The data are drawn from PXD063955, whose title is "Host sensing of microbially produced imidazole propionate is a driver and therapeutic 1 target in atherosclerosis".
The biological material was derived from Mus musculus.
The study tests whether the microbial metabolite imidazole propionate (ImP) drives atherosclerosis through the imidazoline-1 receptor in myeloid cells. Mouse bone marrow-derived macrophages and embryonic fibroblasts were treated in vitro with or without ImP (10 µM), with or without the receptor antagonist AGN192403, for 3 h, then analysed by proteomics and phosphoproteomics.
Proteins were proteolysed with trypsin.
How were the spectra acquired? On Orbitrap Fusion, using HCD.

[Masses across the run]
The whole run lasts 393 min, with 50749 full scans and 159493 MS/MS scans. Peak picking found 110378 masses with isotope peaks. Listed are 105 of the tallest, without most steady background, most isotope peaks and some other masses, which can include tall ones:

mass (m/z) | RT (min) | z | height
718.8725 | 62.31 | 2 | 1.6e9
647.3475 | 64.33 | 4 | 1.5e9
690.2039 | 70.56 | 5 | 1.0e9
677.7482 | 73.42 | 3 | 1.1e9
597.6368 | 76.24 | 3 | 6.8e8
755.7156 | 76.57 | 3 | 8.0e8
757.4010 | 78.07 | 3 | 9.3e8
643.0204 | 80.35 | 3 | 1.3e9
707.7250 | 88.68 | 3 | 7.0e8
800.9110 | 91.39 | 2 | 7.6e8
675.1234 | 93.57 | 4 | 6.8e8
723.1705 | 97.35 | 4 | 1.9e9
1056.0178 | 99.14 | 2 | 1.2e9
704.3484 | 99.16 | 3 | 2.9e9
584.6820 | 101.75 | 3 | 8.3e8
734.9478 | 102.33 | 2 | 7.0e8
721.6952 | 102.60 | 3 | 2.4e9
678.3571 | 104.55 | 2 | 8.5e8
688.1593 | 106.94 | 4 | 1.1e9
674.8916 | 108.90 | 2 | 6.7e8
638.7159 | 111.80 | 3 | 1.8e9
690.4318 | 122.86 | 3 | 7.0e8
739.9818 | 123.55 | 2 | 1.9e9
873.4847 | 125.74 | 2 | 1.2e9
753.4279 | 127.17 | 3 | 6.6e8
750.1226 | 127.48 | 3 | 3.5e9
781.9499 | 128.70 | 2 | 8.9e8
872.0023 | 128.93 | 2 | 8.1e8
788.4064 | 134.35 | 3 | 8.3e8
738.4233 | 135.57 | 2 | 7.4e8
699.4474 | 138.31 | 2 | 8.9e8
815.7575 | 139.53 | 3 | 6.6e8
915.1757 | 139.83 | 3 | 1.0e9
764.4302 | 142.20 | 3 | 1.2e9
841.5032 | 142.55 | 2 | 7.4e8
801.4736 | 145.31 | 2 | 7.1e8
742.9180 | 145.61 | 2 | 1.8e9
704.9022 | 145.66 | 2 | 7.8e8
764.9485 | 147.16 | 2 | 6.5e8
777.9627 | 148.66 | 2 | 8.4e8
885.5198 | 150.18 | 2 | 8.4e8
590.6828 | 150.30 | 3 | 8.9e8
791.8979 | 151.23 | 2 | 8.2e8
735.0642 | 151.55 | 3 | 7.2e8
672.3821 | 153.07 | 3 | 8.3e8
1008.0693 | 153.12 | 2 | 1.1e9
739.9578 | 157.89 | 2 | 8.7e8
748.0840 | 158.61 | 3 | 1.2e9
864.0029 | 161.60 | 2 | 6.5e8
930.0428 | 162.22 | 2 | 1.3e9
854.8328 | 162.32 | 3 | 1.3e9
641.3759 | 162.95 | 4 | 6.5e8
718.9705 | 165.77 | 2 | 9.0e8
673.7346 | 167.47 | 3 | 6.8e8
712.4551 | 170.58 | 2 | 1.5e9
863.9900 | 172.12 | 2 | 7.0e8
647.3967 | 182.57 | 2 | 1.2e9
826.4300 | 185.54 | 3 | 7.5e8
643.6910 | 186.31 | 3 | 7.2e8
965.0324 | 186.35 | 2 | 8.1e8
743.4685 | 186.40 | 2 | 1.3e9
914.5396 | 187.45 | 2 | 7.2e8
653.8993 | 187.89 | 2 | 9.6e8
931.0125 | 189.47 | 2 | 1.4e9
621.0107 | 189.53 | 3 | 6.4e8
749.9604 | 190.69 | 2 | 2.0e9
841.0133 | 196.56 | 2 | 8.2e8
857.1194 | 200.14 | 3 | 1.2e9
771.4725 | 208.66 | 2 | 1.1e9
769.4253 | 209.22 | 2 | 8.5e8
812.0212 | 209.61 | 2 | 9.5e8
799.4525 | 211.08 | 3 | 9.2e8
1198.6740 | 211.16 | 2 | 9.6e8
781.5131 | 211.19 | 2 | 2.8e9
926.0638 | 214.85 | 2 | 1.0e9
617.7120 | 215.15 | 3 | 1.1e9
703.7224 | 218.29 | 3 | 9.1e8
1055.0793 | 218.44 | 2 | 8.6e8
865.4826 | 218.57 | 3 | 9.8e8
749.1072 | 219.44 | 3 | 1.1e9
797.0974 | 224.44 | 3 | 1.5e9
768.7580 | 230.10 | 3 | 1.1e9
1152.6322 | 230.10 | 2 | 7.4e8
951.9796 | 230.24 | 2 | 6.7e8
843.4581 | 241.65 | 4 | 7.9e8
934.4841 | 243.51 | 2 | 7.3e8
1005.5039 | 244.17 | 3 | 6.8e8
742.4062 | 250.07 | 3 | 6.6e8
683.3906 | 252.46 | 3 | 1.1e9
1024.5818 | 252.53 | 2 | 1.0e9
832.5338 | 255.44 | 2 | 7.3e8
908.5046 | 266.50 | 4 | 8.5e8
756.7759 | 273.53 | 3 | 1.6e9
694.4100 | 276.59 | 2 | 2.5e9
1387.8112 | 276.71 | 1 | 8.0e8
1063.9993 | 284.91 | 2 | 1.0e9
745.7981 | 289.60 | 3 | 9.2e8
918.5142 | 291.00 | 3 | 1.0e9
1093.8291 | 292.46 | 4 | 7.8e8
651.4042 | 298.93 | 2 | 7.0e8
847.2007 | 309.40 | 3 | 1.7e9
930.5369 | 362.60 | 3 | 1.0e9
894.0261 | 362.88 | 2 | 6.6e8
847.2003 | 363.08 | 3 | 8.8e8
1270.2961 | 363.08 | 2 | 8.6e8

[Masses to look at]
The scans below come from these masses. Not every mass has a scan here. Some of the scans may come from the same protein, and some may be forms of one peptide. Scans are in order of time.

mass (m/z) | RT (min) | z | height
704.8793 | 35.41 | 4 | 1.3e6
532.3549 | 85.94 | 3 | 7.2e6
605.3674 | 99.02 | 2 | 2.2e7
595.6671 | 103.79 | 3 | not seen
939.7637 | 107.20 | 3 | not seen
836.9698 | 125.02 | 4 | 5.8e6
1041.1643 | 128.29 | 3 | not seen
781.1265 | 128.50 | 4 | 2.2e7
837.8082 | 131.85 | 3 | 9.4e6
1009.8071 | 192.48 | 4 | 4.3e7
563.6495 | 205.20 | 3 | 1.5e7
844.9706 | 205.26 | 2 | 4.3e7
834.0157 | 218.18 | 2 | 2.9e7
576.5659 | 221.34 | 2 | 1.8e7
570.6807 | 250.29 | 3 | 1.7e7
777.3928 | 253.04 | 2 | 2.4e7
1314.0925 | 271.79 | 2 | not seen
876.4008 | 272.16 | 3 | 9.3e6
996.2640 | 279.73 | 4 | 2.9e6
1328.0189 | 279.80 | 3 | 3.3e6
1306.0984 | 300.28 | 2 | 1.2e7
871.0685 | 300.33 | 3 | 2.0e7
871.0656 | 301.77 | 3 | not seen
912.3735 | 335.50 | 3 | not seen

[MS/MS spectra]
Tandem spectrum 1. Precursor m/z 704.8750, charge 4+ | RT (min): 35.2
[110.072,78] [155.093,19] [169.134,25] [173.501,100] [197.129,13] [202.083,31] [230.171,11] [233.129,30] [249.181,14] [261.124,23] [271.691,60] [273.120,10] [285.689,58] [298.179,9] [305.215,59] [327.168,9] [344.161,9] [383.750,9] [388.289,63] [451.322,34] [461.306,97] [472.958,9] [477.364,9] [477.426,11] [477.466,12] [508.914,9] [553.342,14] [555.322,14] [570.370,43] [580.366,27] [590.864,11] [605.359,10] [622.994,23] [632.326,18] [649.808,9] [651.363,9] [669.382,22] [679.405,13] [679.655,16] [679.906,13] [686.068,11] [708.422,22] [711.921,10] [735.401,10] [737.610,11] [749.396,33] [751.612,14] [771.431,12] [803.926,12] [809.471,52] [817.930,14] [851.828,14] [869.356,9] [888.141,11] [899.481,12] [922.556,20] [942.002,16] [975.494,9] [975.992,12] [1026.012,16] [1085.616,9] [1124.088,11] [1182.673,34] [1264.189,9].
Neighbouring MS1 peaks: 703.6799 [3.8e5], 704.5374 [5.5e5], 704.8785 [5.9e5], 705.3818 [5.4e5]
Peptide call: HK[TMTpro]PVTNQVEC[Carbamidomethyl]HPYLTQEK[TMTpro]
Probability correct: 0.90
Protein: Aldose reductase-related protein 2 (Akr1b8, P45377)
Peak assignments: 451.322 (y1), 580.366 (y2), 708.422 (y3), 809.471 (y4), 922.556 (y5), 1085.616 (y6), 1182.673 (y7), 975.494 (y13^2), 1026.012 (y14^2), 1124.088 (y16^2), 570.370 (b2), 285.689 (b2^2), 383.750 (b4^2), 555.322 (b7^2), 669.382 (b9^2), 749.396 (b10^2), 817.930 (b11^2), 632.326 (b13^3), 651.363 (y8-18^2), 553.342 (b2-17), 298.179 (internal PVT), 110.072 (imm. H), 305.215 (whole tag), 975.992 (y13^2 isotope)

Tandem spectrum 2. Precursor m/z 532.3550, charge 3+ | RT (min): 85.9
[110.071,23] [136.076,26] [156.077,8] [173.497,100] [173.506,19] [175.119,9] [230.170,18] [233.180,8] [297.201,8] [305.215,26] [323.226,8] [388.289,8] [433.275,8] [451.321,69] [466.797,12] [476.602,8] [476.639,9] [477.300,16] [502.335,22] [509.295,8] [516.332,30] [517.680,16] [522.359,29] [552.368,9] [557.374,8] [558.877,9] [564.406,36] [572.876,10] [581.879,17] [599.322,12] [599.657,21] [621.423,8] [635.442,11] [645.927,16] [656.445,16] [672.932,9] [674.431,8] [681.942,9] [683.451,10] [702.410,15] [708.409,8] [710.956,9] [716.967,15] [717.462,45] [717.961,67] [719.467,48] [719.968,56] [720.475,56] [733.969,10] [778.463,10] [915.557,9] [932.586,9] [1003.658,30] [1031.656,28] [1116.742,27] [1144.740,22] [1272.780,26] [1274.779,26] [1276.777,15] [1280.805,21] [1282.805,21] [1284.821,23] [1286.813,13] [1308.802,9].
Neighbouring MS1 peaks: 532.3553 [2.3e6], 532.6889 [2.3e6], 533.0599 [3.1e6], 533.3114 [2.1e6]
Peptide call: [TMTpro]-RLVTTGVLK[TMTpro]
Probability correct: 0.30
Could also be: something unlisted [0.70]
Protein: Histone H1.0 (H1-0, P10922), if the peptide is right
Peak assignments: 451.321 (y1), 564.406 (y2), 932.586 (b6), 466.797 (b6^2), 1031.656 (b7), 516.332 (b7^2), 1144.740 (b8), 572.876 (b8^2), 1003.658 (y7-18), 1116.742 (y8-18), 557.374 (b2-17), 656.445 (b3-17), 915.557 (b6-17), 305.215 (whole tag)

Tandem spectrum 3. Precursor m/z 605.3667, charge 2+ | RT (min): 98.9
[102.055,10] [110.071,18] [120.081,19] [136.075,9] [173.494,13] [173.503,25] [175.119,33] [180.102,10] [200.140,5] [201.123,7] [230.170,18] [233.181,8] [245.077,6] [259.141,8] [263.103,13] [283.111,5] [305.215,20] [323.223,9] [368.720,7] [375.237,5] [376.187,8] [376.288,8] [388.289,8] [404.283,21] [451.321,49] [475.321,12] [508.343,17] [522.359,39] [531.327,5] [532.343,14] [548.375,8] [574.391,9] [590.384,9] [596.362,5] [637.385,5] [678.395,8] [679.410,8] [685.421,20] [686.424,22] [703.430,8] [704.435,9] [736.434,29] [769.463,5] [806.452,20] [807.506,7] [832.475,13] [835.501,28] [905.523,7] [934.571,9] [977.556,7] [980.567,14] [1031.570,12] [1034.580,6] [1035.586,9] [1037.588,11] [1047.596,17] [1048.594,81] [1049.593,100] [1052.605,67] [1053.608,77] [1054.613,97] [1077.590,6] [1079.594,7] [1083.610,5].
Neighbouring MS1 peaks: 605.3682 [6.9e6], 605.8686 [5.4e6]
Peptide call: [TMTpro]-VQFGVVTR
Probability correct: 0.99
Protein: Hepatocyte growth factor-regulated tyrosine kinase substrate (Hgs, Q99LI8)
Peak assignments: 175.119 (y1), 375.237 (y3), 531.327 (y5), 678.395 (y6), 806.452 (y7), 404.283 (b1), 532.343 (b2), 679.410 (b3), 736.434 (b4), 835.501 (b5), 934.571 (b6), 259.141 (y2-17), 376.288 (a1), 807.506 (a5), 596.362 (parent-18^2), 120.081 (imm. F), 305.215 (whole tag)
Probably mixed in: [TMTpro]-VAVEEVDEEGK[TMTpro] (3+), giving 451.321 (y1), 475.321 (b2), 508.343 (y2), 574.391 (b3), 637.385 (y3), 703.430 (b4), 832.475 (b5)

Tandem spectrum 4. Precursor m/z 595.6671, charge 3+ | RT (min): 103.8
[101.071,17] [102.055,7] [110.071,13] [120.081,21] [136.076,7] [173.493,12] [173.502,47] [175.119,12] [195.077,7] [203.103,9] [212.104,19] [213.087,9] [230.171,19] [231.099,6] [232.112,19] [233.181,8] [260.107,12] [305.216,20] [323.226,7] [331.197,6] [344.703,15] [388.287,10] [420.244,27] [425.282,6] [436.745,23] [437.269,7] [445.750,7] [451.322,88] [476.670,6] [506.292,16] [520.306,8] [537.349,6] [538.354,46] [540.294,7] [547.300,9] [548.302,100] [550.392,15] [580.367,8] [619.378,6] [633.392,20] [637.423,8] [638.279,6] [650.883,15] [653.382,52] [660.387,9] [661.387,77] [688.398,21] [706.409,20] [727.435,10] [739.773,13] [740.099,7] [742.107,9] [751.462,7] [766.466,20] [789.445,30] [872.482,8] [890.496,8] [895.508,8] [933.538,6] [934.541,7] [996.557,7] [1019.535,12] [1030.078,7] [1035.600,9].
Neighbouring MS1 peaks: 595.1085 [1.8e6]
Peptide call: [TMTpro]-DQIQTELDSK[TMTpro]
Probability correct: 0.99
Protein: Sorting nexin-7 (Snx7, Q9CY18)
Peak assignments: 451.322 (y1), 538.354 (y2), 653.382 (y3), 766.466 (y4), 895.508 (y5), 996.557 (y6), 420.244 (b1), 548.302 (b2), 661.387 (b3), 789.445 (b4), 890.496 (b5), 1019.535 (b6), 872.482 (b5-18), 520.306 (a2), 633.392 (a3), 203.103 (internal TE-28), 213.087 (internal TE-18), 231.099 (internal TE), 101.071 (imm. Q), 102.055 (imm. E), 305.216 (whole tag)

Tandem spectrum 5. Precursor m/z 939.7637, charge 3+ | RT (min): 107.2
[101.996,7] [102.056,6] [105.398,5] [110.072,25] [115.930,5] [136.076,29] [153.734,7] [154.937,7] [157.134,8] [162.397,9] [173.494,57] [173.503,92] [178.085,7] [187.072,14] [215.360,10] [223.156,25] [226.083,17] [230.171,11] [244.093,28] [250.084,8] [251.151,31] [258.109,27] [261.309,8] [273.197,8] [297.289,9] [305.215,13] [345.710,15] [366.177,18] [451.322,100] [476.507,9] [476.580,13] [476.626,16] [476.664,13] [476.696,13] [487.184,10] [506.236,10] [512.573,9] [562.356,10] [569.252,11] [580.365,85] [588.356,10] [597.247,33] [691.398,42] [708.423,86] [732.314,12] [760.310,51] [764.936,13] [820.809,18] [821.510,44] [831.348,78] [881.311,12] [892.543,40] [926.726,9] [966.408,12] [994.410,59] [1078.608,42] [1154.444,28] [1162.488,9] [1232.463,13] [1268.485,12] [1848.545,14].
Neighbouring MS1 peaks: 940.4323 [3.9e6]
Peptide call: HIDC[Carbamidomethyl]AYAYC[Carbamidomethyl]NENEVGEAIQEK[TMTpro]
Probability correct: 0.99
Protein: Aldose reductase-related protein 2 (Akr1b8, P45377)
Peak assignments: 451.322 (y1), 580.365 (y2), 708.423 (y3), 821.510 (y4), 892.543 (y5), 1078.608 (y7), 251.151 (b2), 366.177 (b3), 597.247 (b5), 760.310 (b6), 831.348 (b7), 994.410 (b8), 1154.444 (b9), 1268.485 (b10), 820.809 (b13^2), 562.356 (y2-18), 691.398 (y3-17), 345.710 (y3-18^2), 223.156 (a2), 569.252 (a5), 732.314 (a6), 187.072 (internal GE), 226.083 (internal NE-18), 244.093 (internal NE), 258.109 (internal QE), 102.056 (imm. E), 110.072 (imm. H), 136.076 (imm. Y), 305.215 (whole tag)

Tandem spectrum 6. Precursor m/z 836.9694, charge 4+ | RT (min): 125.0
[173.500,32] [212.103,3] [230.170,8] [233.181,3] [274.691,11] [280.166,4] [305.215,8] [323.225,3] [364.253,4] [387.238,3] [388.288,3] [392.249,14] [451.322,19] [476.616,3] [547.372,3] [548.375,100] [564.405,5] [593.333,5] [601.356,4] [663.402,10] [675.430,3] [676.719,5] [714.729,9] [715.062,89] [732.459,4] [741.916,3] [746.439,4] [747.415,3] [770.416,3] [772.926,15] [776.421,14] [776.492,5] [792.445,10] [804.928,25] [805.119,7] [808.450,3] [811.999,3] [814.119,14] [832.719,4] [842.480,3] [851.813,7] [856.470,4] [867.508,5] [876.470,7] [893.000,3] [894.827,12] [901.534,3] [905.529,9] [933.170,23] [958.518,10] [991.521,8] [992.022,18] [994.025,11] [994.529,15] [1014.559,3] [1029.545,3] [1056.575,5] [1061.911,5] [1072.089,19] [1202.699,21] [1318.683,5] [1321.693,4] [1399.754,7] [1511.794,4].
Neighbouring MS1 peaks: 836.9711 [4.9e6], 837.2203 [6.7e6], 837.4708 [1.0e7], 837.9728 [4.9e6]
Peptide call: [TMTpro]-SPLGSPDRPSAK[TMTpro]PEDPSLLEDPK[TMTpro]
Probability correct: 0.99
Protein: Aldose reductase-related protein 2 (Akr1b8, P45377)
Peak assignments: 451.322 (y1), 548.375 (y2), 274.691 (y2^2), 663.402 (y3), 792.445 (y4), 905.529 (y5), 1202.699 (y8), 392.249 (b1), 746.439 (b5), 958.518 (b7), 901.534 (b12^2), 601.356 (b12^3), 676.719 (b14^3), 1072.089 (b15^2), 715.062 (b15^3), 747.415 (b16^3), 776.421 (b17^3), 814.119 (b18^3), 851.813 (b19^3), 894.827 (b20^3), 933.170 (b21^3), 364.253 (a1), 832.719 (parent-17^4), 305.215 (whole tag)

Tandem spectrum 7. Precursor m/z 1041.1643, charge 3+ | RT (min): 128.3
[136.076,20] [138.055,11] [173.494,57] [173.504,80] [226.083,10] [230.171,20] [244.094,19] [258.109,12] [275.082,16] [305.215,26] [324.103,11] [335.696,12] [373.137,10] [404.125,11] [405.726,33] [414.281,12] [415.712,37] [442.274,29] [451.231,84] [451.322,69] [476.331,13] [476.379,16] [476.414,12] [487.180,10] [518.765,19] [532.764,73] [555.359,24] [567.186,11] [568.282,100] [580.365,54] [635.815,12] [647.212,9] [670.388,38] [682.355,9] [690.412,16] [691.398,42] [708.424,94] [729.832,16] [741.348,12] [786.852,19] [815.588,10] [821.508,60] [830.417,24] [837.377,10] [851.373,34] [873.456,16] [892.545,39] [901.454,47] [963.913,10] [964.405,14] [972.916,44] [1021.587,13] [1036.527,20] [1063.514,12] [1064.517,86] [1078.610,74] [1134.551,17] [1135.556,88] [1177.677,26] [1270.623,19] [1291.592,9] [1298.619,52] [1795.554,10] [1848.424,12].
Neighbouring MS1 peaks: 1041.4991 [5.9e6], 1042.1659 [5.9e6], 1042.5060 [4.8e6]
Relative to scan 5, this peptide measures about 304.20 Da heavier. Shared peaks include scan 5's y1, y2, y3, y4, y5 and y7. Shifted by that mass: scan 5's b2 to 555.359, b3 to 670.388, b5 to 901.454, b6 to 1064.517, b7 to 1135.556.
Peptide call: [TMTpro]-HIDC[Carbamidomethyl]AYAYC[Carbamidomethyl]NENEVGEAIQEK[TMTpro]
Probability correct: 0.99
Protein: Aldose reductase-related protein 2 (Akr1b8, P45377)
Peak assignments: 451.322 (y1), 580.365 (y2), 708.424 (y3), 821.508 (y4), 892.545 (y5), 1021.587 (y6), 1078.610 (y7), 1177.677 (y8), 442.274 (b1), 555.359 (b2), 670.388 (b3), 335.696 (b3^2), 830.417 (b4), 415.712 (b4^2), 901.454 (b5), 451.231 (b5^2), 1064.517 (b6), 532.764 (b6^2), 1135.556 (b7), 568.282 (b7^2), 1298.619 (b8), 729.832 (b9^2), 786.852 (b10^2), 851.373 (b11^2), 972.916 (b13^2), 690.412 (y3-18), 691.398 (y3-17), 963.913 (b13-18^2), 964.405 (b13-17^2), 414.281 (a1), 873.456 (a5), 1036.527 (a6), 1270.623 (a8), 226.083 (internal NE-18), 244.094 (internal NE), 258.109 (internal QE), 275.082 (internal C[Carbamidomethyl]N), 324.103 (internal YC[Carbamidomethyl]), 373.137 (internal ENE), 404.125 (internal C[Carbamidomethyl]NE), 487.180 (internal NENE), 567.186 (internal YC[Carbamidomethyl]NE), 136.076 (imm. Y), 305.215 (whole tag)

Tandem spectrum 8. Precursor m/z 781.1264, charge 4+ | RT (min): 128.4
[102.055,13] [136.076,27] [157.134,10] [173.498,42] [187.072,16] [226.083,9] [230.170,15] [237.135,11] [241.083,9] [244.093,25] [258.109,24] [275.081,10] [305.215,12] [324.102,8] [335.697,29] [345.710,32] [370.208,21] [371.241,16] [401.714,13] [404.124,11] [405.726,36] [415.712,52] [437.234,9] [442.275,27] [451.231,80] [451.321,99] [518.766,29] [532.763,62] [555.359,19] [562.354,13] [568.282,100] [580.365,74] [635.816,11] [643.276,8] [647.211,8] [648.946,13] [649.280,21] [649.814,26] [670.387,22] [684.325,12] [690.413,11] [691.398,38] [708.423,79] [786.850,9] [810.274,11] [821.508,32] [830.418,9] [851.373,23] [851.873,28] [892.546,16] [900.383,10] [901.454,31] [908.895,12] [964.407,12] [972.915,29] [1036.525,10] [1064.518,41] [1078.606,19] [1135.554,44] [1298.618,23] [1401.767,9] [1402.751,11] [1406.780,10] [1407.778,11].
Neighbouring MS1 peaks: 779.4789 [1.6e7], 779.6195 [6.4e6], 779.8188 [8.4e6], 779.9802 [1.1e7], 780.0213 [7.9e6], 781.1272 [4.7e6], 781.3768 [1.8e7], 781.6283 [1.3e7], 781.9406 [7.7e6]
The same neutral mass as scan 7, in a different charge state and at about the same time. The peaks in common include that scan's b11^2, b13^2, y1, y2, y3, y4, y5 and y7.
Peptide call: [TMTpro]-HIDC[Carbamidomethyl]AYAYC[Carbamidomethyl]NENEVGEAIQEK[TMTpro]
Probability correct: 0.99
Protein: Aldose reductase-related protein 2 (Akr1b8, P45377)
Peak assignments: 451.321 (y1), 580.365 (y2), 708.423 (y3), 821.508 (y4), 892.546 (y5), 1078.606 (y7), 442.275 (b1), 555.359 (b2), 670.387 (b3), 335.697 (b3^2), 830.418 (b4), 415.712 (b4^2), 901.454 (b5), 451.231 (b5^2), 1064.518 (b6), 532.763 (b6^2), 1135.554 (b7), 568.282 (b7^2), 1298.618 (b8), 649.814 (b8^2), 786.850 (b10^2), 851.373 (b11^2), 972.915 (b13^2), 562.354 (y2-18), 690.413 (y3-18), 691.398 (y3-17), 345.710 (y3-18^2), 1402.751 (y10-18), 964.407 (b13-17^2), 1036.525 (a6), 187.072 (internal GE), 226.083 (internal NE-18), 244.093 (internal NE), 258.109 (internal QE), 275.081 (internal C[Carbamidomethyl]N), 324.102 (internal YC[Carbamidomethyl]), 404.124 (internal C[Carbamidomethyl]NE), 102.055 (imm. E), 136.076 (imm. Y), 305.215 (whole tag), 851.873 (b11^2 isotope)

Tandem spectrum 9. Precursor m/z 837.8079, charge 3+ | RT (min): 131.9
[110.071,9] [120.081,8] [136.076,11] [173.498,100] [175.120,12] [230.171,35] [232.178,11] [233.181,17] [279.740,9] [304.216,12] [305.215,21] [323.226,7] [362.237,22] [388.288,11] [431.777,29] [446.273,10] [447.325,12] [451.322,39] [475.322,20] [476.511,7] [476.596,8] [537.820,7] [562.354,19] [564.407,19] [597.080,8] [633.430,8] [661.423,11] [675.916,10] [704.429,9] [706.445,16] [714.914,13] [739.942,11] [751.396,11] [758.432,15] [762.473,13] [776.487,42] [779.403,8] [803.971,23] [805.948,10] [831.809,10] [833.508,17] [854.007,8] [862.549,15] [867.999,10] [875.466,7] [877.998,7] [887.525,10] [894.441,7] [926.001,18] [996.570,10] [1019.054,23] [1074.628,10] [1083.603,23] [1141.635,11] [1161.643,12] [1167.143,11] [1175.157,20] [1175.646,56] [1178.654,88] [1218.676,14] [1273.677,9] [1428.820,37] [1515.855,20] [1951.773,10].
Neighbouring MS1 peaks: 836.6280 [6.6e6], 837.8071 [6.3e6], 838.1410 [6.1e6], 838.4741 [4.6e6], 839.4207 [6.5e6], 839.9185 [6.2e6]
Peptide call: [TMTpro]-GISVTAYSPLGSPDRPSAK[TMTpro]
Probability correct: 0.99
Protein: Aldose reductase-related protein 2 (Akr1b8, P45377)
Peak assignments: 451.322 (y1), 706.445 (y4), 862.549 (y5), 431.777 (y5^2), 1074.628 (y7), 537.820 (y7^2), 1218.676 (y9), 1428.820 (y11), 714.914 (y11^2), 1515.855 (y12), 758.432 (y12^2), 926.001 (y15^2), 1019.054 (y17^2), 362.237 (b1), 475.322 (b2), 562.354 (b3), 661.423 (b4), 762.473 (b5), 833.508 (b6), 996.570 (b7), 1083.603 (b8), 447.325 (a2), 633.430 (a4), 831.809 (parent-18^3), 136.076 (imm. Y), 305.215 (whole tag)

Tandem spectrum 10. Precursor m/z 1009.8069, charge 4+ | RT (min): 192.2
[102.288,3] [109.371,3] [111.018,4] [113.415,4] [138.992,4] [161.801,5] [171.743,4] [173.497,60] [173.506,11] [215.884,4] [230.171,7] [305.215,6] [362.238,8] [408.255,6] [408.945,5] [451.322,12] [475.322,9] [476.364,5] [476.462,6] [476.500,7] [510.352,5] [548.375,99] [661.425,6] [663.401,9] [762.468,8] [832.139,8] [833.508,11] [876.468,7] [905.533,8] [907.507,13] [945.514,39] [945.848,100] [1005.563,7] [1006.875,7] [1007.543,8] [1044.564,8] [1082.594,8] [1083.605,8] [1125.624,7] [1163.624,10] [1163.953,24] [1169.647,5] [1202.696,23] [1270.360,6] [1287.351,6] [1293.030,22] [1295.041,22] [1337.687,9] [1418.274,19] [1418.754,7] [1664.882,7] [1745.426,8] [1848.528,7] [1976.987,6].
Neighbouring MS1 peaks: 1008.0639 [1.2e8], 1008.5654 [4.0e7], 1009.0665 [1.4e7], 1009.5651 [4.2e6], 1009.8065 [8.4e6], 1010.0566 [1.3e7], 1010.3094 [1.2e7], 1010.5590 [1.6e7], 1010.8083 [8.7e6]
Compared with scan 6, the neutral mass is about 691.35 Da heavier. Recurring here: scan 6's y1, y2, y3, y5 and y8. Shifted by that mass, divided by the ion's charge: that scan's b1 to 1083.605 (b8 here), b15^3 to 945.514 (b22^3 here), b17^3 to 1006.875 (b24^3 here), b18^3 to 1044.564 (b25^3 here), b21^3 to 1163.624 (b28^3 here).
Peptide call: [TMTpro]-GISVTAYSPLGSPDRPSAK[TMTpro]PEDPSLLEDPK[TMTpro]
Probability correct: 0.90
Protein: Aldose reductase-related protein 2 (Akr1b8, P45377)
Peak assignments: 451.322 (y1), 548.375 (y2), 663.401 (y3), 905.533 (y5), 1202.696 (y8), 362.238 (b1), 475.322 (b2), 661.425 (b4), 762.468 (b5), 833.508 (b6), 1083.605 (b8), 945.514 (b22^3), 1006.875 (b24^3), 1044.564 (b25^3), 1163.624 (b28^3), 1005.563 (parent-17^4), 305.215 (whole tag), 945.848 (b22^3 isotope), 1163.953 (b28^3 isotope)

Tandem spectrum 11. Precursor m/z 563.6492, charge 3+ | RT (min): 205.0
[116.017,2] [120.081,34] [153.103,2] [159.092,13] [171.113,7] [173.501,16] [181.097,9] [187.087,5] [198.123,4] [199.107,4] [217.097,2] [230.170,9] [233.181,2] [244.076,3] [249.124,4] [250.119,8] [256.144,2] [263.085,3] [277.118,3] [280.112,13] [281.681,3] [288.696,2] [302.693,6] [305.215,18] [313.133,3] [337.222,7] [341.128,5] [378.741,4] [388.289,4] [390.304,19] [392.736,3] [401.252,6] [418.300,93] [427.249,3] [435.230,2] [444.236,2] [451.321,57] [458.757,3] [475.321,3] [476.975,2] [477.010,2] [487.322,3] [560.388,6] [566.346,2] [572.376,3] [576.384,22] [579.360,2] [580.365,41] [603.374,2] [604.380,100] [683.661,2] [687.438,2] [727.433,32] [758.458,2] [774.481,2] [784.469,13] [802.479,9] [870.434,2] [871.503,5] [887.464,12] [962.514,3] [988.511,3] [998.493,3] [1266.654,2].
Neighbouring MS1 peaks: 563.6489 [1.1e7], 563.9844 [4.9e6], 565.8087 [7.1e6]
Peptide call: [TMTpro]-LWPTC[Carbamidomethyl]FEK[TMTpro]
Probability correct: 0.99
Protein: Aldose reductase-related protein 2 (Akr1b8, P45377)
Peak assignments: 451.321 (y1), 580.365 (y2), 727.433 (y3), 887.464 (y4), 444.236 (y4^2), 988.511 (y5), 418.300 (b1), 604.380 (b2), 802.479 (b4), 962.514 (b5), 281.681 (y2-18^2), 870.434 (y4-17), 435.230 (y4-18^2), 784.469 (b4-18), 390.304 (a1), 576.384 (a2), 774.481 (a4), 171.113 (internal PT-28), 181.097 (internal PT-18), 199.107 (internal PT), 249.124 (internal FE-28), 277.118 (internal FE), 120.081 (imm. F), 159.092 (imm. W), 305.215 (whole tag)

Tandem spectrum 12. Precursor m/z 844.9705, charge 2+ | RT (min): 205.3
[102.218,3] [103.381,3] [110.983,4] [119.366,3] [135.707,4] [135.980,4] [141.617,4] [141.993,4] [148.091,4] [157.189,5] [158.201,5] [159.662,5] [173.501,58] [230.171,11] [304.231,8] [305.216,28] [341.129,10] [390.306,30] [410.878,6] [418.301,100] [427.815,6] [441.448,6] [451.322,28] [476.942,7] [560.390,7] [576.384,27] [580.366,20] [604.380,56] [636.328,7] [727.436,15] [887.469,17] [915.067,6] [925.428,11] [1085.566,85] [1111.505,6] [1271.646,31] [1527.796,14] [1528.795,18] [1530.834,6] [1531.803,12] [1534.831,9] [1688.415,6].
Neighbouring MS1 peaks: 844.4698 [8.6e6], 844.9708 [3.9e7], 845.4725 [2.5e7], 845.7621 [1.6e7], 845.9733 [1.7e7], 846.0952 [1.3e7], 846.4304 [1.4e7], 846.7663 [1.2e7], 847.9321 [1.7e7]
The same neutral mass as scan 11, in a different charge state and at about the same time. Recurring here: scan 11's b1, b2, y1, y2, y3 and y4.
Peptide call: [TMTpro]-LWPTC[Carbamidomethyl]FEK[TMTpro]
Probability correct: 0.99
Protein: Aldose reductase-related protein 2 (Akr1b8, P45377)
Peak assignments: 451.322 (y1), 580.366 (y2), 727.436 (y3), 887.469 (y4), 1085.566 (y6), 1271.646 (y7), 636.328 (y7^2), 418.301 (b1), 604.380 (b2), 390.306 (a1), 576.384 (a2), 305.216 (whole tag)

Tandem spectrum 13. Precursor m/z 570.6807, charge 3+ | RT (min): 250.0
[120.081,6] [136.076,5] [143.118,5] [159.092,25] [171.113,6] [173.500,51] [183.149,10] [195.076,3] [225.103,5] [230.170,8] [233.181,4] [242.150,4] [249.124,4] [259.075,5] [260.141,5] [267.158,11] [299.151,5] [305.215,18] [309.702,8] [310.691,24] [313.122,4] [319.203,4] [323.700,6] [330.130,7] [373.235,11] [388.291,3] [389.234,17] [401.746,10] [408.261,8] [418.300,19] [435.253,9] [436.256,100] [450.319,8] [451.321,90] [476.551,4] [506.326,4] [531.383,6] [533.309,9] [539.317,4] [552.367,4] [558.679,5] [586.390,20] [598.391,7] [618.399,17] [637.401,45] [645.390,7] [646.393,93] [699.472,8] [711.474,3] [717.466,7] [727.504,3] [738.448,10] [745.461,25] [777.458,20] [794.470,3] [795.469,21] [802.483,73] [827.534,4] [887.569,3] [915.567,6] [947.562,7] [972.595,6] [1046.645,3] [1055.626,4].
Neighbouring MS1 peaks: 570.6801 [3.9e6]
Peptide call: [TMTpro]-MPIVGLGTWK[TMTpro]
Probability correct: 0.65
Could also be: [TMTpro]-MPLVGLGTWK[TMTpro] [0.35]
The I/L forms fit the peaks equally well.
Protein: Aldose reductase-related protein 2 (Akr1b8, P45377) (or a close relative)
Peak assignments (first sequence): 451.321 (y1), 637.401 (y2), 319.203 (y2^2), 738.448 (y3), 795.469 (y4), 436.256 (b1), 533.309 (b2), 646.393 (b3), 745.461 (b4), 802.483 (b5), 915.567 (b6), 972.595 (b7), 310.691 (y2-17^2), 777.458 (y4-18), 389.234 (y4-18^2), 947.562 (y6-18), 1055.626 (b8-18), 408.261 (a1), 618.399 (a3), 717.466 (a4), 887.569 (a6), 143.118 (internal GL-28), 171.113 (internal GL), 159.092 (imm. W), 305.215 (whole tag)

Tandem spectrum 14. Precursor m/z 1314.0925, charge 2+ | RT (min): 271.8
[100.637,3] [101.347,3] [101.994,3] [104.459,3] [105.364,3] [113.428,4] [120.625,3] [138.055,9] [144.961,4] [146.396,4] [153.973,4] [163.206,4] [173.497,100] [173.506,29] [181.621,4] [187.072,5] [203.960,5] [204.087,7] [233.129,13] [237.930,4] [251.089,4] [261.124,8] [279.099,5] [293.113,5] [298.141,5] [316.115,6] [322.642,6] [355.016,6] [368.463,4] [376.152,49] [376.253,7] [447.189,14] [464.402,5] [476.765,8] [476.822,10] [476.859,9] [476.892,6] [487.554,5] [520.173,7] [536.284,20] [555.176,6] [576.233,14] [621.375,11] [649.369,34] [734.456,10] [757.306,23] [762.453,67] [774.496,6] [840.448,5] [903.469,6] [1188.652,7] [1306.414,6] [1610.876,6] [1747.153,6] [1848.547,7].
Peptide call: [TMTpro]-AC[Carbamidomethyl]LLPETVNM[Oxidation]EEYPYDAEY
Probability correct: 0.90
Protein: Aldose reductase-related protein 2 (Akr1b8, P45377)
Peak assignments: 757.306 (y6), 376.253 (b1), 536.284 (b2), 649.369 (b3), 762.453 (b4), 293.113 (y2-18), 621.375 (a3), 734.456 (a4), 316.115 (internal DAE), 376.152 (internal PYD), 447.189 (internal PYDA), 520.173 (internal NM[Oxidation]EE), 576.233 (internal PYDAE)

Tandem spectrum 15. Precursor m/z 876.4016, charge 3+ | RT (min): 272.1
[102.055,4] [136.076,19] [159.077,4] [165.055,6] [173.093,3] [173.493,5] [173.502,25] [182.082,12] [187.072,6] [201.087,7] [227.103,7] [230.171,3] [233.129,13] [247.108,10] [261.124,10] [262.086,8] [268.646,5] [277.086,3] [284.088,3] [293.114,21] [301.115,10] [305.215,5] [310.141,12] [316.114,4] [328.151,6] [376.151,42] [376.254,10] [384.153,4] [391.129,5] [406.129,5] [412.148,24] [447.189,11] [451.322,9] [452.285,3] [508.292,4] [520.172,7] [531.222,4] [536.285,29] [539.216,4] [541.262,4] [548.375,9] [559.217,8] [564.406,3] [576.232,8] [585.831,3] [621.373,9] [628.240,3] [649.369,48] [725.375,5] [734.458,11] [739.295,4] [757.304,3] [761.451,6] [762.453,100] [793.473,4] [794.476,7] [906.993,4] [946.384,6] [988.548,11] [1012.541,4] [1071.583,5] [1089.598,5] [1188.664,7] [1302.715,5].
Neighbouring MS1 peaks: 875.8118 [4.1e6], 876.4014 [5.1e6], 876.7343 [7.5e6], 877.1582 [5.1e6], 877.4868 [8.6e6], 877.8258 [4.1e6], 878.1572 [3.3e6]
The same neutral mass as scan 14, in a different charge state and at about the same time. Shared peaks include scan 14's b1, b2, b3, b4 and y6.
Peptide call: [TMTpro]-AC[Carbamidomethyl]LLPETVNM[Oxidation]EEYPYDAEY
Probability correct: 0.99
Protein: Aldose reductase-related protein 2 (Akr1b8, P45377)
Peak assignments: 182.082 (y1), 757.304 (y6), 376.254 (b1), 536.285 (b2), 649.369 (b3), 762.453 (b4), 988.548 (b6), 1089.598 (b7), 1188.664 (b8), 1302.715 (b9), 293.114 (y2-18), 739.295 (y6-18), 1071.583 (b7-18), 508.292 (a2), 621.373 (a3), 734.458 (a4), 159.077 (internal DA-28), 173.093 (internal AE-28), 187.072 (internal DA), 201.087 (internal AE), 227.103 (internal PE), 233.129 (internal YP-28), 261.124 (internal YP), 262.086 (internal NM[Oxidation]), 277.086 (internal M[Oxidation]E), 310.141 (internal PET-18), 316.114 (internal DAE), 328.151 (internal PET), 376.151 (internal PYD), 391.129 (internal NM[Oxidation]E), 406.129 (internal M[Oxidation]EE), 447.189 (internal PYDA), 520.172 (internal NM[Oxidation]EE), 539.216 (internal YPYD), 541.262 (internal PETVN), 576.232 (internal PYDAE), 102.055 (imm. E), 136.076 (imm. Y), 305.215 (whole tag)

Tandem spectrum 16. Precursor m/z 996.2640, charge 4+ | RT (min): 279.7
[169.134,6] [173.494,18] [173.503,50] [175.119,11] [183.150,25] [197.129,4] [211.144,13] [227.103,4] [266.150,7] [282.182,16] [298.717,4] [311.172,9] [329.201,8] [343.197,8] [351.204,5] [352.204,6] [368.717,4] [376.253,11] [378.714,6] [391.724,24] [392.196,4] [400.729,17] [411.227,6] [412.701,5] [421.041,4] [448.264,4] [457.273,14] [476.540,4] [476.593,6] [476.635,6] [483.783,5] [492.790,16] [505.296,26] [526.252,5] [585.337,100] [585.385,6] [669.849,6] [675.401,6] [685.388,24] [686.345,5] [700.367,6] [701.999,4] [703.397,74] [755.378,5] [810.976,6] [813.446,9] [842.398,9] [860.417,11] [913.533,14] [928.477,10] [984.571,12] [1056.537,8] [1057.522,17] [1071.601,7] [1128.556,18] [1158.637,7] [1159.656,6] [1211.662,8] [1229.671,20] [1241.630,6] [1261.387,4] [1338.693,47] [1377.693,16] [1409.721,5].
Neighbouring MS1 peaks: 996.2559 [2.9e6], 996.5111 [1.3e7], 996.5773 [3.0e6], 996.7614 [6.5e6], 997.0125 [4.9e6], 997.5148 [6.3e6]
Peptide call: [TMTpro]-AEPTPLASSAPPAGSLYSSPVNSSAPLAEDIDPELAR
Probability correct: 0.99
Protein: Hepatocyte growth factor-regulated tyrosine kinase substrate (Hgs, Q99LI8)
Peak assignments: 175.119 (y1), 585.337 (y5), 700.367 (y6), 813.446 (y7), 928.477 (y8), 1057.522 (y9), 1128.556 (y10), 1241.630 (y11), 1338.693 (y12), 669.849 (y12^2), 1409.721 (y13), 376.253 (b1), 505.296 (b2), 703.397 (b4), 913.533 (b6), 984.571 (b7), 1071.601 (b8), 1158.637 (b9), 1229.671 (b10), 685.388 (b4-18), 1211.662 (b10-18), 675.401 (a4), 169.134 (internal PV-28), 183.150 (internal PL-28), 197.129 (internal PV), 211.144 (internal PL), 227.103 (internal EP), 266.150 (internal APP), 282.182 (internal PLA), 311.172 (internal PVN), 411.227 (internal PLAE), 526.252 (internal PLAED)

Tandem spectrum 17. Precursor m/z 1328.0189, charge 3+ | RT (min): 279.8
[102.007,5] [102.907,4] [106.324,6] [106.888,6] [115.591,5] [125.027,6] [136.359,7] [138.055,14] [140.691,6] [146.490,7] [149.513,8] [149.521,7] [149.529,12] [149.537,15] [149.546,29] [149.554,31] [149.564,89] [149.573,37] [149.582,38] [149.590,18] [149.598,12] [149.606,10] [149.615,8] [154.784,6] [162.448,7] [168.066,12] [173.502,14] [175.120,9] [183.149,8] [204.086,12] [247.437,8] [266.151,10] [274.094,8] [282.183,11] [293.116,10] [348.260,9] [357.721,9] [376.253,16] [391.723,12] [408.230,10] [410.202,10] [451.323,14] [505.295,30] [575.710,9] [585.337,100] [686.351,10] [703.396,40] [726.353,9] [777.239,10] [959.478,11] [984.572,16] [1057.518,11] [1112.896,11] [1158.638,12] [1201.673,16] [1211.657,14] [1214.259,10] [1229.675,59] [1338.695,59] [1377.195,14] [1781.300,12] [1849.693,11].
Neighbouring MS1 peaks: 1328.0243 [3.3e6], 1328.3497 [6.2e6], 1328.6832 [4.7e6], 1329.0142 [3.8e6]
Same neutral mass as scan 16, in a different charge state and at about the same time. The peaks in common include scan 16's b4, b7, b9, b10, y1, y5, y9 and y12.
Peptide call: [TMTpro]-AEPTPLASSAPPAGSLYSSPVNSSAPLAEDIDPELAR
Probability correct: 0.90
Protein: Hepatocyte growth factor-regulated tyrosine kinase substrate (Hgs, Q99LI8)
Peak assignments: 175.120 (y1), 585.337 (y5), 1057.518 (y9), 1338.695 (y12), 1377.195 (y27^2), 376.253 (b1), 505.295 (b2), 703.396 (b4), 984.572 (b7), 1158.638 (b9), 1229.675 (b10), 1211.657 (b10-18), 348.260 (a1), 1201.673 (a10), 266.151 (internal APP), 282.183 (internal PLA), 410.202 (internal PPAGS)

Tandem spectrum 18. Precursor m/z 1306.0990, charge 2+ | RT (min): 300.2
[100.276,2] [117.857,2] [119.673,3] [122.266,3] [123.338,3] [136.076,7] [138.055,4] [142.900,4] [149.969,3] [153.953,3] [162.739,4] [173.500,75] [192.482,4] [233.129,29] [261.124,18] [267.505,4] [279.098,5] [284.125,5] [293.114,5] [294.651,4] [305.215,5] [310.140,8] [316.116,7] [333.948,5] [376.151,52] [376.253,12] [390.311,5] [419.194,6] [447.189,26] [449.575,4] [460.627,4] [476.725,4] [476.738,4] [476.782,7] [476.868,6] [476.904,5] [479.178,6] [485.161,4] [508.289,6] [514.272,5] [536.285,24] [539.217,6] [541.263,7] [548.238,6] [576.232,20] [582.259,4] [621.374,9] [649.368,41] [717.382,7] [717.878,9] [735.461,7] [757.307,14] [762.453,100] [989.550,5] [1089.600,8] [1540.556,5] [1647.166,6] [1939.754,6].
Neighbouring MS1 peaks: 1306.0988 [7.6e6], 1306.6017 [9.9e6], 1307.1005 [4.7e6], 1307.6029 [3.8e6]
Relative to scan 14, the neutral mass is about 15.99 Da lighter. Recurring here: that scan's b1, b2, b3, b4 and y6.
Peptide call: [TMTpro]-AC[Carbamidomethyl]LLPETVNMEEYPYDAEY
Probability correct: 0.90
Protein: Aldose reductase-related protein 2 (Akr1b8, P45377)
Peak assignments: 757.307 (y6), 376.253 (b1), 536.285 (b2), 649.368 (b3), 762.453 (b4), 1089.600 (b7), 293.114 (y2-18), 479.178 (y4-18), 508.289 (a2), 621.374 (a3), 316.116 (internal DAE), 376.151 (internal PYD), 447.189 (internal PYDA), 539.217 (internal YPYD), 541.263 (internal PETVN), 576.232 (internal PYDAE), 136.076 (imm. Y), 305.215 (whole tag)

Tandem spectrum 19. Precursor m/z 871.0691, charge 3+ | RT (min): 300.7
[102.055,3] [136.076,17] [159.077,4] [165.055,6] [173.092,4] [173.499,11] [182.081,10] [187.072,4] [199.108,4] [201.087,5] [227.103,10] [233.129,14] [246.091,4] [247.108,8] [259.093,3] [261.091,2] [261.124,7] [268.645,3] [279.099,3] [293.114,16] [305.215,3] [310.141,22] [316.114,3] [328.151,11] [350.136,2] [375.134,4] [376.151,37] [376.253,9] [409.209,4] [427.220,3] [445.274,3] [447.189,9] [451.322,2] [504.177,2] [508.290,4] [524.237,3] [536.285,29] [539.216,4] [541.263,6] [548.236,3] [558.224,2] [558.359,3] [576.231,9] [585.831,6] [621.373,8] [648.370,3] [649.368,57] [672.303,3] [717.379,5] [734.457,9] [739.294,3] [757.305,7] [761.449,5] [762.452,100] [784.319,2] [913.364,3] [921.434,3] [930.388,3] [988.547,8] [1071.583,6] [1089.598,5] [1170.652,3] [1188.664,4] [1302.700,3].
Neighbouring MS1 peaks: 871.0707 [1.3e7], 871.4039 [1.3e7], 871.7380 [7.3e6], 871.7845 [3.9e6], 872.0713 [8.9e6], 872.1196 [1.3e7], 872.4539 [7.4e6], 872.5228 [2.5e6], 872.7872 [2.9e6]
Same neutral mass as scan 18, at another charge. Recurring here: that scan's b1, b2, b3, b4, b7 and y6.
Peptide call: [TMTpro]-AC[Carbamidomethyl]LLPETVNMEEYPYDAEY
Probability correct: 0.99
Protein: Aldose reductase-related protein 2 (Akr1b8, P45377)
Peak assignments: 182.081 (y1), 757.305 (y6), 376.253 (b1), 536.285 (b2), 649.368 (b3), 762.452 (b4), 988.547 (b6), 1089.598 (b7), 1188.664 (b8), 1302.700 (b9), 293.114 (y2-18), 739.294 (y6-18), 1071.583 (b7-18), 1170.652 (b8-18), 508.290 (a2), 621.373 (a3), 734.457 (a4), 159.077 (internal DA-28), 173.092 (internal AE-28), 187.072 (internal DA), 199.108 (internal PE-28), 201.087 (internal AE), 227.103 (internal PE), 233.129 (internal YP-28), 246.091 (internal NM), 259.093 (internal EE), 261.091 (internal ME), 261.124 (internal YP), 279.099 (internal YD), 310.141 (internal PET-18), 316.114 (internal DAE), 328.151 (internal PET), 350.136 (internal YDA), 375.134 (internal NME), 376.151 (internal PYD), 427.220 (internal PETV), 447.189 (internal PYDA), 504.177 (internal NMEE), 539.216 (internal YPYD), 541.263 (internal PETVN), 576.231 (internal PYDAE), 672.303 (internal PETVNM), 102.055 (imm. E), 136.076 (imm. Y), 305.215 (whole tag)

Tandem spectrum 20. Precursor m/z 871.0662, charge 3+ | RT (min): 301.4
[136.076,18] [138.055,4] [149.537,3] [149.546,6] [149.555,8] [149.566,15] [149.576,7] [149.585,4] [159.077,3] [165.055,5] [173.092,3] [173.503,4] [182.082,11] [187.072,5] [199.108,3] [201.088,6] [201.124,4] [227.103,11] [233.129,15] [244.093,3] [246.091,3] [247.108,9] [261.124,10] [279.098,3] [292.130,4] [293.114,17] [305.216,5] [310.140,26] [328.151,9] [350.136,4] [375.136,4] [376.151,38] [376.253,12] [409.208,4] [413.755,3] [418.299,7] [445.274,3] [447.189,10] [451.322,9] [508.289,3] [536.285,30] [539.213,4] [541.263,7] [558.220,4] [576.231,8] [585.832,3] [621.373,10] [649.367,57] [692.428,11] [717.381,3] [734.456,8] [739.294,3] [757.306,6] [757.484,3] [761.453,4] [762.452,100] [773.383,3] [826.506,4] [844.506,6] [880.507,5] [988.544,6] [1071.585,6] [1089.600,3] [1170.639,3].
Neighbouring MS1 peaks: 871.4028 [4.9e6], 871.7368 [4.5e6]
Same neutral mass as scan 18, in a different charge state. The peaks in common include that scan's b1, b2, b3, b4, b7 and y6.
Peptide call: [TMTpro]-AC[Carbamidomethyl]LLPETVNMEEYPYDAEY
Probability correct: 0.90
Protein: Aldose reductase-related protein 2 (Akr1b8, P45377)
Peak assignments: 182.082 (y1), 757.306 (y6), 376.253 (b1), 536.285 (b2), 649.367 (b3), 762.452 (b4), 988.544 (b6), 1089.600 (b7), 293.114 (y2-18), 739.294 (y6-18), 1071.585 (b7-18), 508.289 (a2), 621.373 (a3), 734.456 (a4), 159.077 (internal DA-28), 173.092 (internal AE-28), 187.072 (internal DA), 199.108 (internal PE-28), 201.088 (internal AE), 201.124 (internal TV), 227.103 (internal PE), 233.129 (internal YP-28), 246.091 (internal NM), 261.124 (internal YP), 279.098 (internal YD), 310.140 (internal PET-18), 328.151 (internal PET), 350.136 (internal YDA), 375.136 (internal NME), 376.151 (internal PYD), 447.189 (internal PYDA), 539.213 (internal YPYD), 541.263 (internal PETVN), 576.231 (internal PYDAE), 136.076 (imm. Y), 305.216 (whole tag)

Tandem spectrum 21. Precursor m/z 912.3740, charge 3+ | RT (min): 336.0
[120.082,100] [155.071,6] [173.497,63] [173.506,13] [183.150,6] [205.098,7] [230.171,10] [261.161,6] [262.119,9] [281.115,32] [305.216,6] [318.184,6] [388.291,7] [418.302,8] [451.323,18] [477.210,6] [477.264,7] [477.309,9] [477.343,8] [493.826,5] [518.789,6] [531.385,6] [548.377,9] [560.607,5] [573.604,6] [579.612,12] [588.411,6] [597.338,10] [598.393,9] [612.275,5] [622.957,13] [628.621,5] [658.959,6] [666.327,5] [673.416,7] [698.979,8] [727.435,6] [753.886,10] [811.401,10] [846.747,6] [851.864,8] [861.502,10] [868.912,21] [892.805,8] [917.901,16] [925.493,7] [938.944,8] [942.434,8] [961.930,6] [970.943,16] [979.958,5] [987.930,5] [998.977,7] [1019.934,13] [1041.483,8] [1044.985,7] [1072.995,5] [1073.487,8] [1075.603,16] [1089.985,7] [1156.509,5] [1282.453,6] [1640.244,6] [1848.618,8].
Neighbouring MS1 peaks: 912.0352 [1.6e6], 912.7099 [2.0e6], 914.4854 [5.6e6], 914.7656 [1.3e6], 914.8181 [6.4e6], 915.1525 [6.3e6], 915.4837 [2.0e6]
Peptide call: no peptide assigned

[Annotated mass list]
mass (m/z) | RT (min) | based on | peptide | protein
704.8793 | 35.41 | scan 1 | HK[TMTpro]PVTNQVEC[Carbamidomethyl]HPYLTQEK[TMTpro] | Akr1b8
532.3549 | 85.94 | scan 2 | [TMTpro]-RLVTTGVLK[TMTpro] (only a guess) | H1-0, if the peptide is right
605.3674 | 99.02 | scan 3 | [TMTpro]-VQFGVVTR | Hgs
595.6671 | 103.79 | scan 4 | [TMTpro]-DQIQTELDSK[TMTpro] | Snx7
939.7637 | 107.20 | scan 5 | HIDC[Carbamidomethyl]AYAYC[Carbamidomethyl]NENEVGEAIQEK[TMTpro] | Akr1b8
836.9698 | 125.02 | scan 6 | [TMTpro]-SPLGSPDRPSAK[TMTpro]PEDPSLLEDPK[TMTpro] | Akr1b8
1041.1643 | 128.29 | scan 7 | [TMTpro]-HIDC[Carbamidomethyl]AYAYC[Carbamidomethyl]NENEVGEAIQEK[TMTpro] | Akr1b8
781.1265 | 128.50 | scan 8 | [TMTpro]-HIDC[Carbamidomethyl]AYAYC[Carbamidomethyl]NENEVGEAIQEK[TMTpro] | Akr1b8
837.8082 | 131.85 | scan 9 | [TMTpro]-GISVTAYSPLGSPDRPSAK[TMTpro] | Akr1b8
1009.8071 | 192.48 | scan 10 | [TMTpro]-GISVTAYSPLGSPDRPSAK[TMTpro]PEDPSLLEDPK[TMTpro] | Akr1b8
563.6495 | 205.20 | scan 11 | [TMTpro]-LWPTC[Carbamidomethyl]FEK[TMTpro] | Akr1b8
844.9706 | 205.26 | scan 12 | [TMTpro]-LWPTC[Carbamidomethyl]FEK[TMTpro] | Akr1b8
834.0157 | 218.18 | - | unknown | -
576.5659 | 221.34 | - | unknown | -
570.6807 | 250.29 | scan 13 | [TMTpro]-MPIVGLGTWK[TMTpro] (I or L uncertain) | Akr1b8 (or a close relative)
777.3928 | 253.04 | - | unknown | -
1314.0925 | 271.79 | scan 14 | [TMTpro]-AC[Carbamidomethyl]LLPETVNM[Oxidation]EEYPYDAEY | Akr1b8
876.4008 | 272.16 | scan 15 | [TMTpro]-AC[Carbamidomethyl]LLPETVNM[Oxidation]EEYPYDAEY | Akr1b8
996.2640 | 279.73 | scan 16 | [TMTpro]-AEPTPLASSAPPAGSLYSSPVNSSAPLAEDIDPELAR | Hgs
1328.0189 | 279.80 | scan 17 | [TMTpro]-AEPTPLASSAPPAGSLYSSPVNSSAPLAEDIDPELAR | Hgs
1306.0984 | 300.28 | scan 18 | [TMTpro]-AC[Carbamidomethyl]LLPETVNMEEYPYDAEY | Akr1b8
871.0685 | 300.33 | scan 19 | [TMTpro]-AC[Carbamidomethyl]LLPETVNMEEYPYDAEY | Akr1b8
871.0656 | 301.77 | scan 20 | [TMTpro]-AC[Carbamidomethyl]LLPETVNMEEYPYDAEY | Akr1b8
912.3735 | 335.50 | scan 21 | unknown | -

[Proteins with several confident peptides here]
- Scans 1, 5, 6, 7, 8, 9, 10, 11, 12, 13, 14, 15, 18, 19 and 20: 8 peptides of Aldose reductase-related protein 2 (Akr1b8, P45377). These scans cover residues 13-22, 42-62, 79-86, 178-195, 204-233 and 298-316 of its 316 residues. 1 of the peptides could also come from a close relative.
- Scans 3, 16 and 17: 2 peptides of Hepatocyte growth factor-regulated tyrosine kinase substrate (Hgs, Q99LI8). These scans cover residues 171-178 and 292-328 of its 775 residues.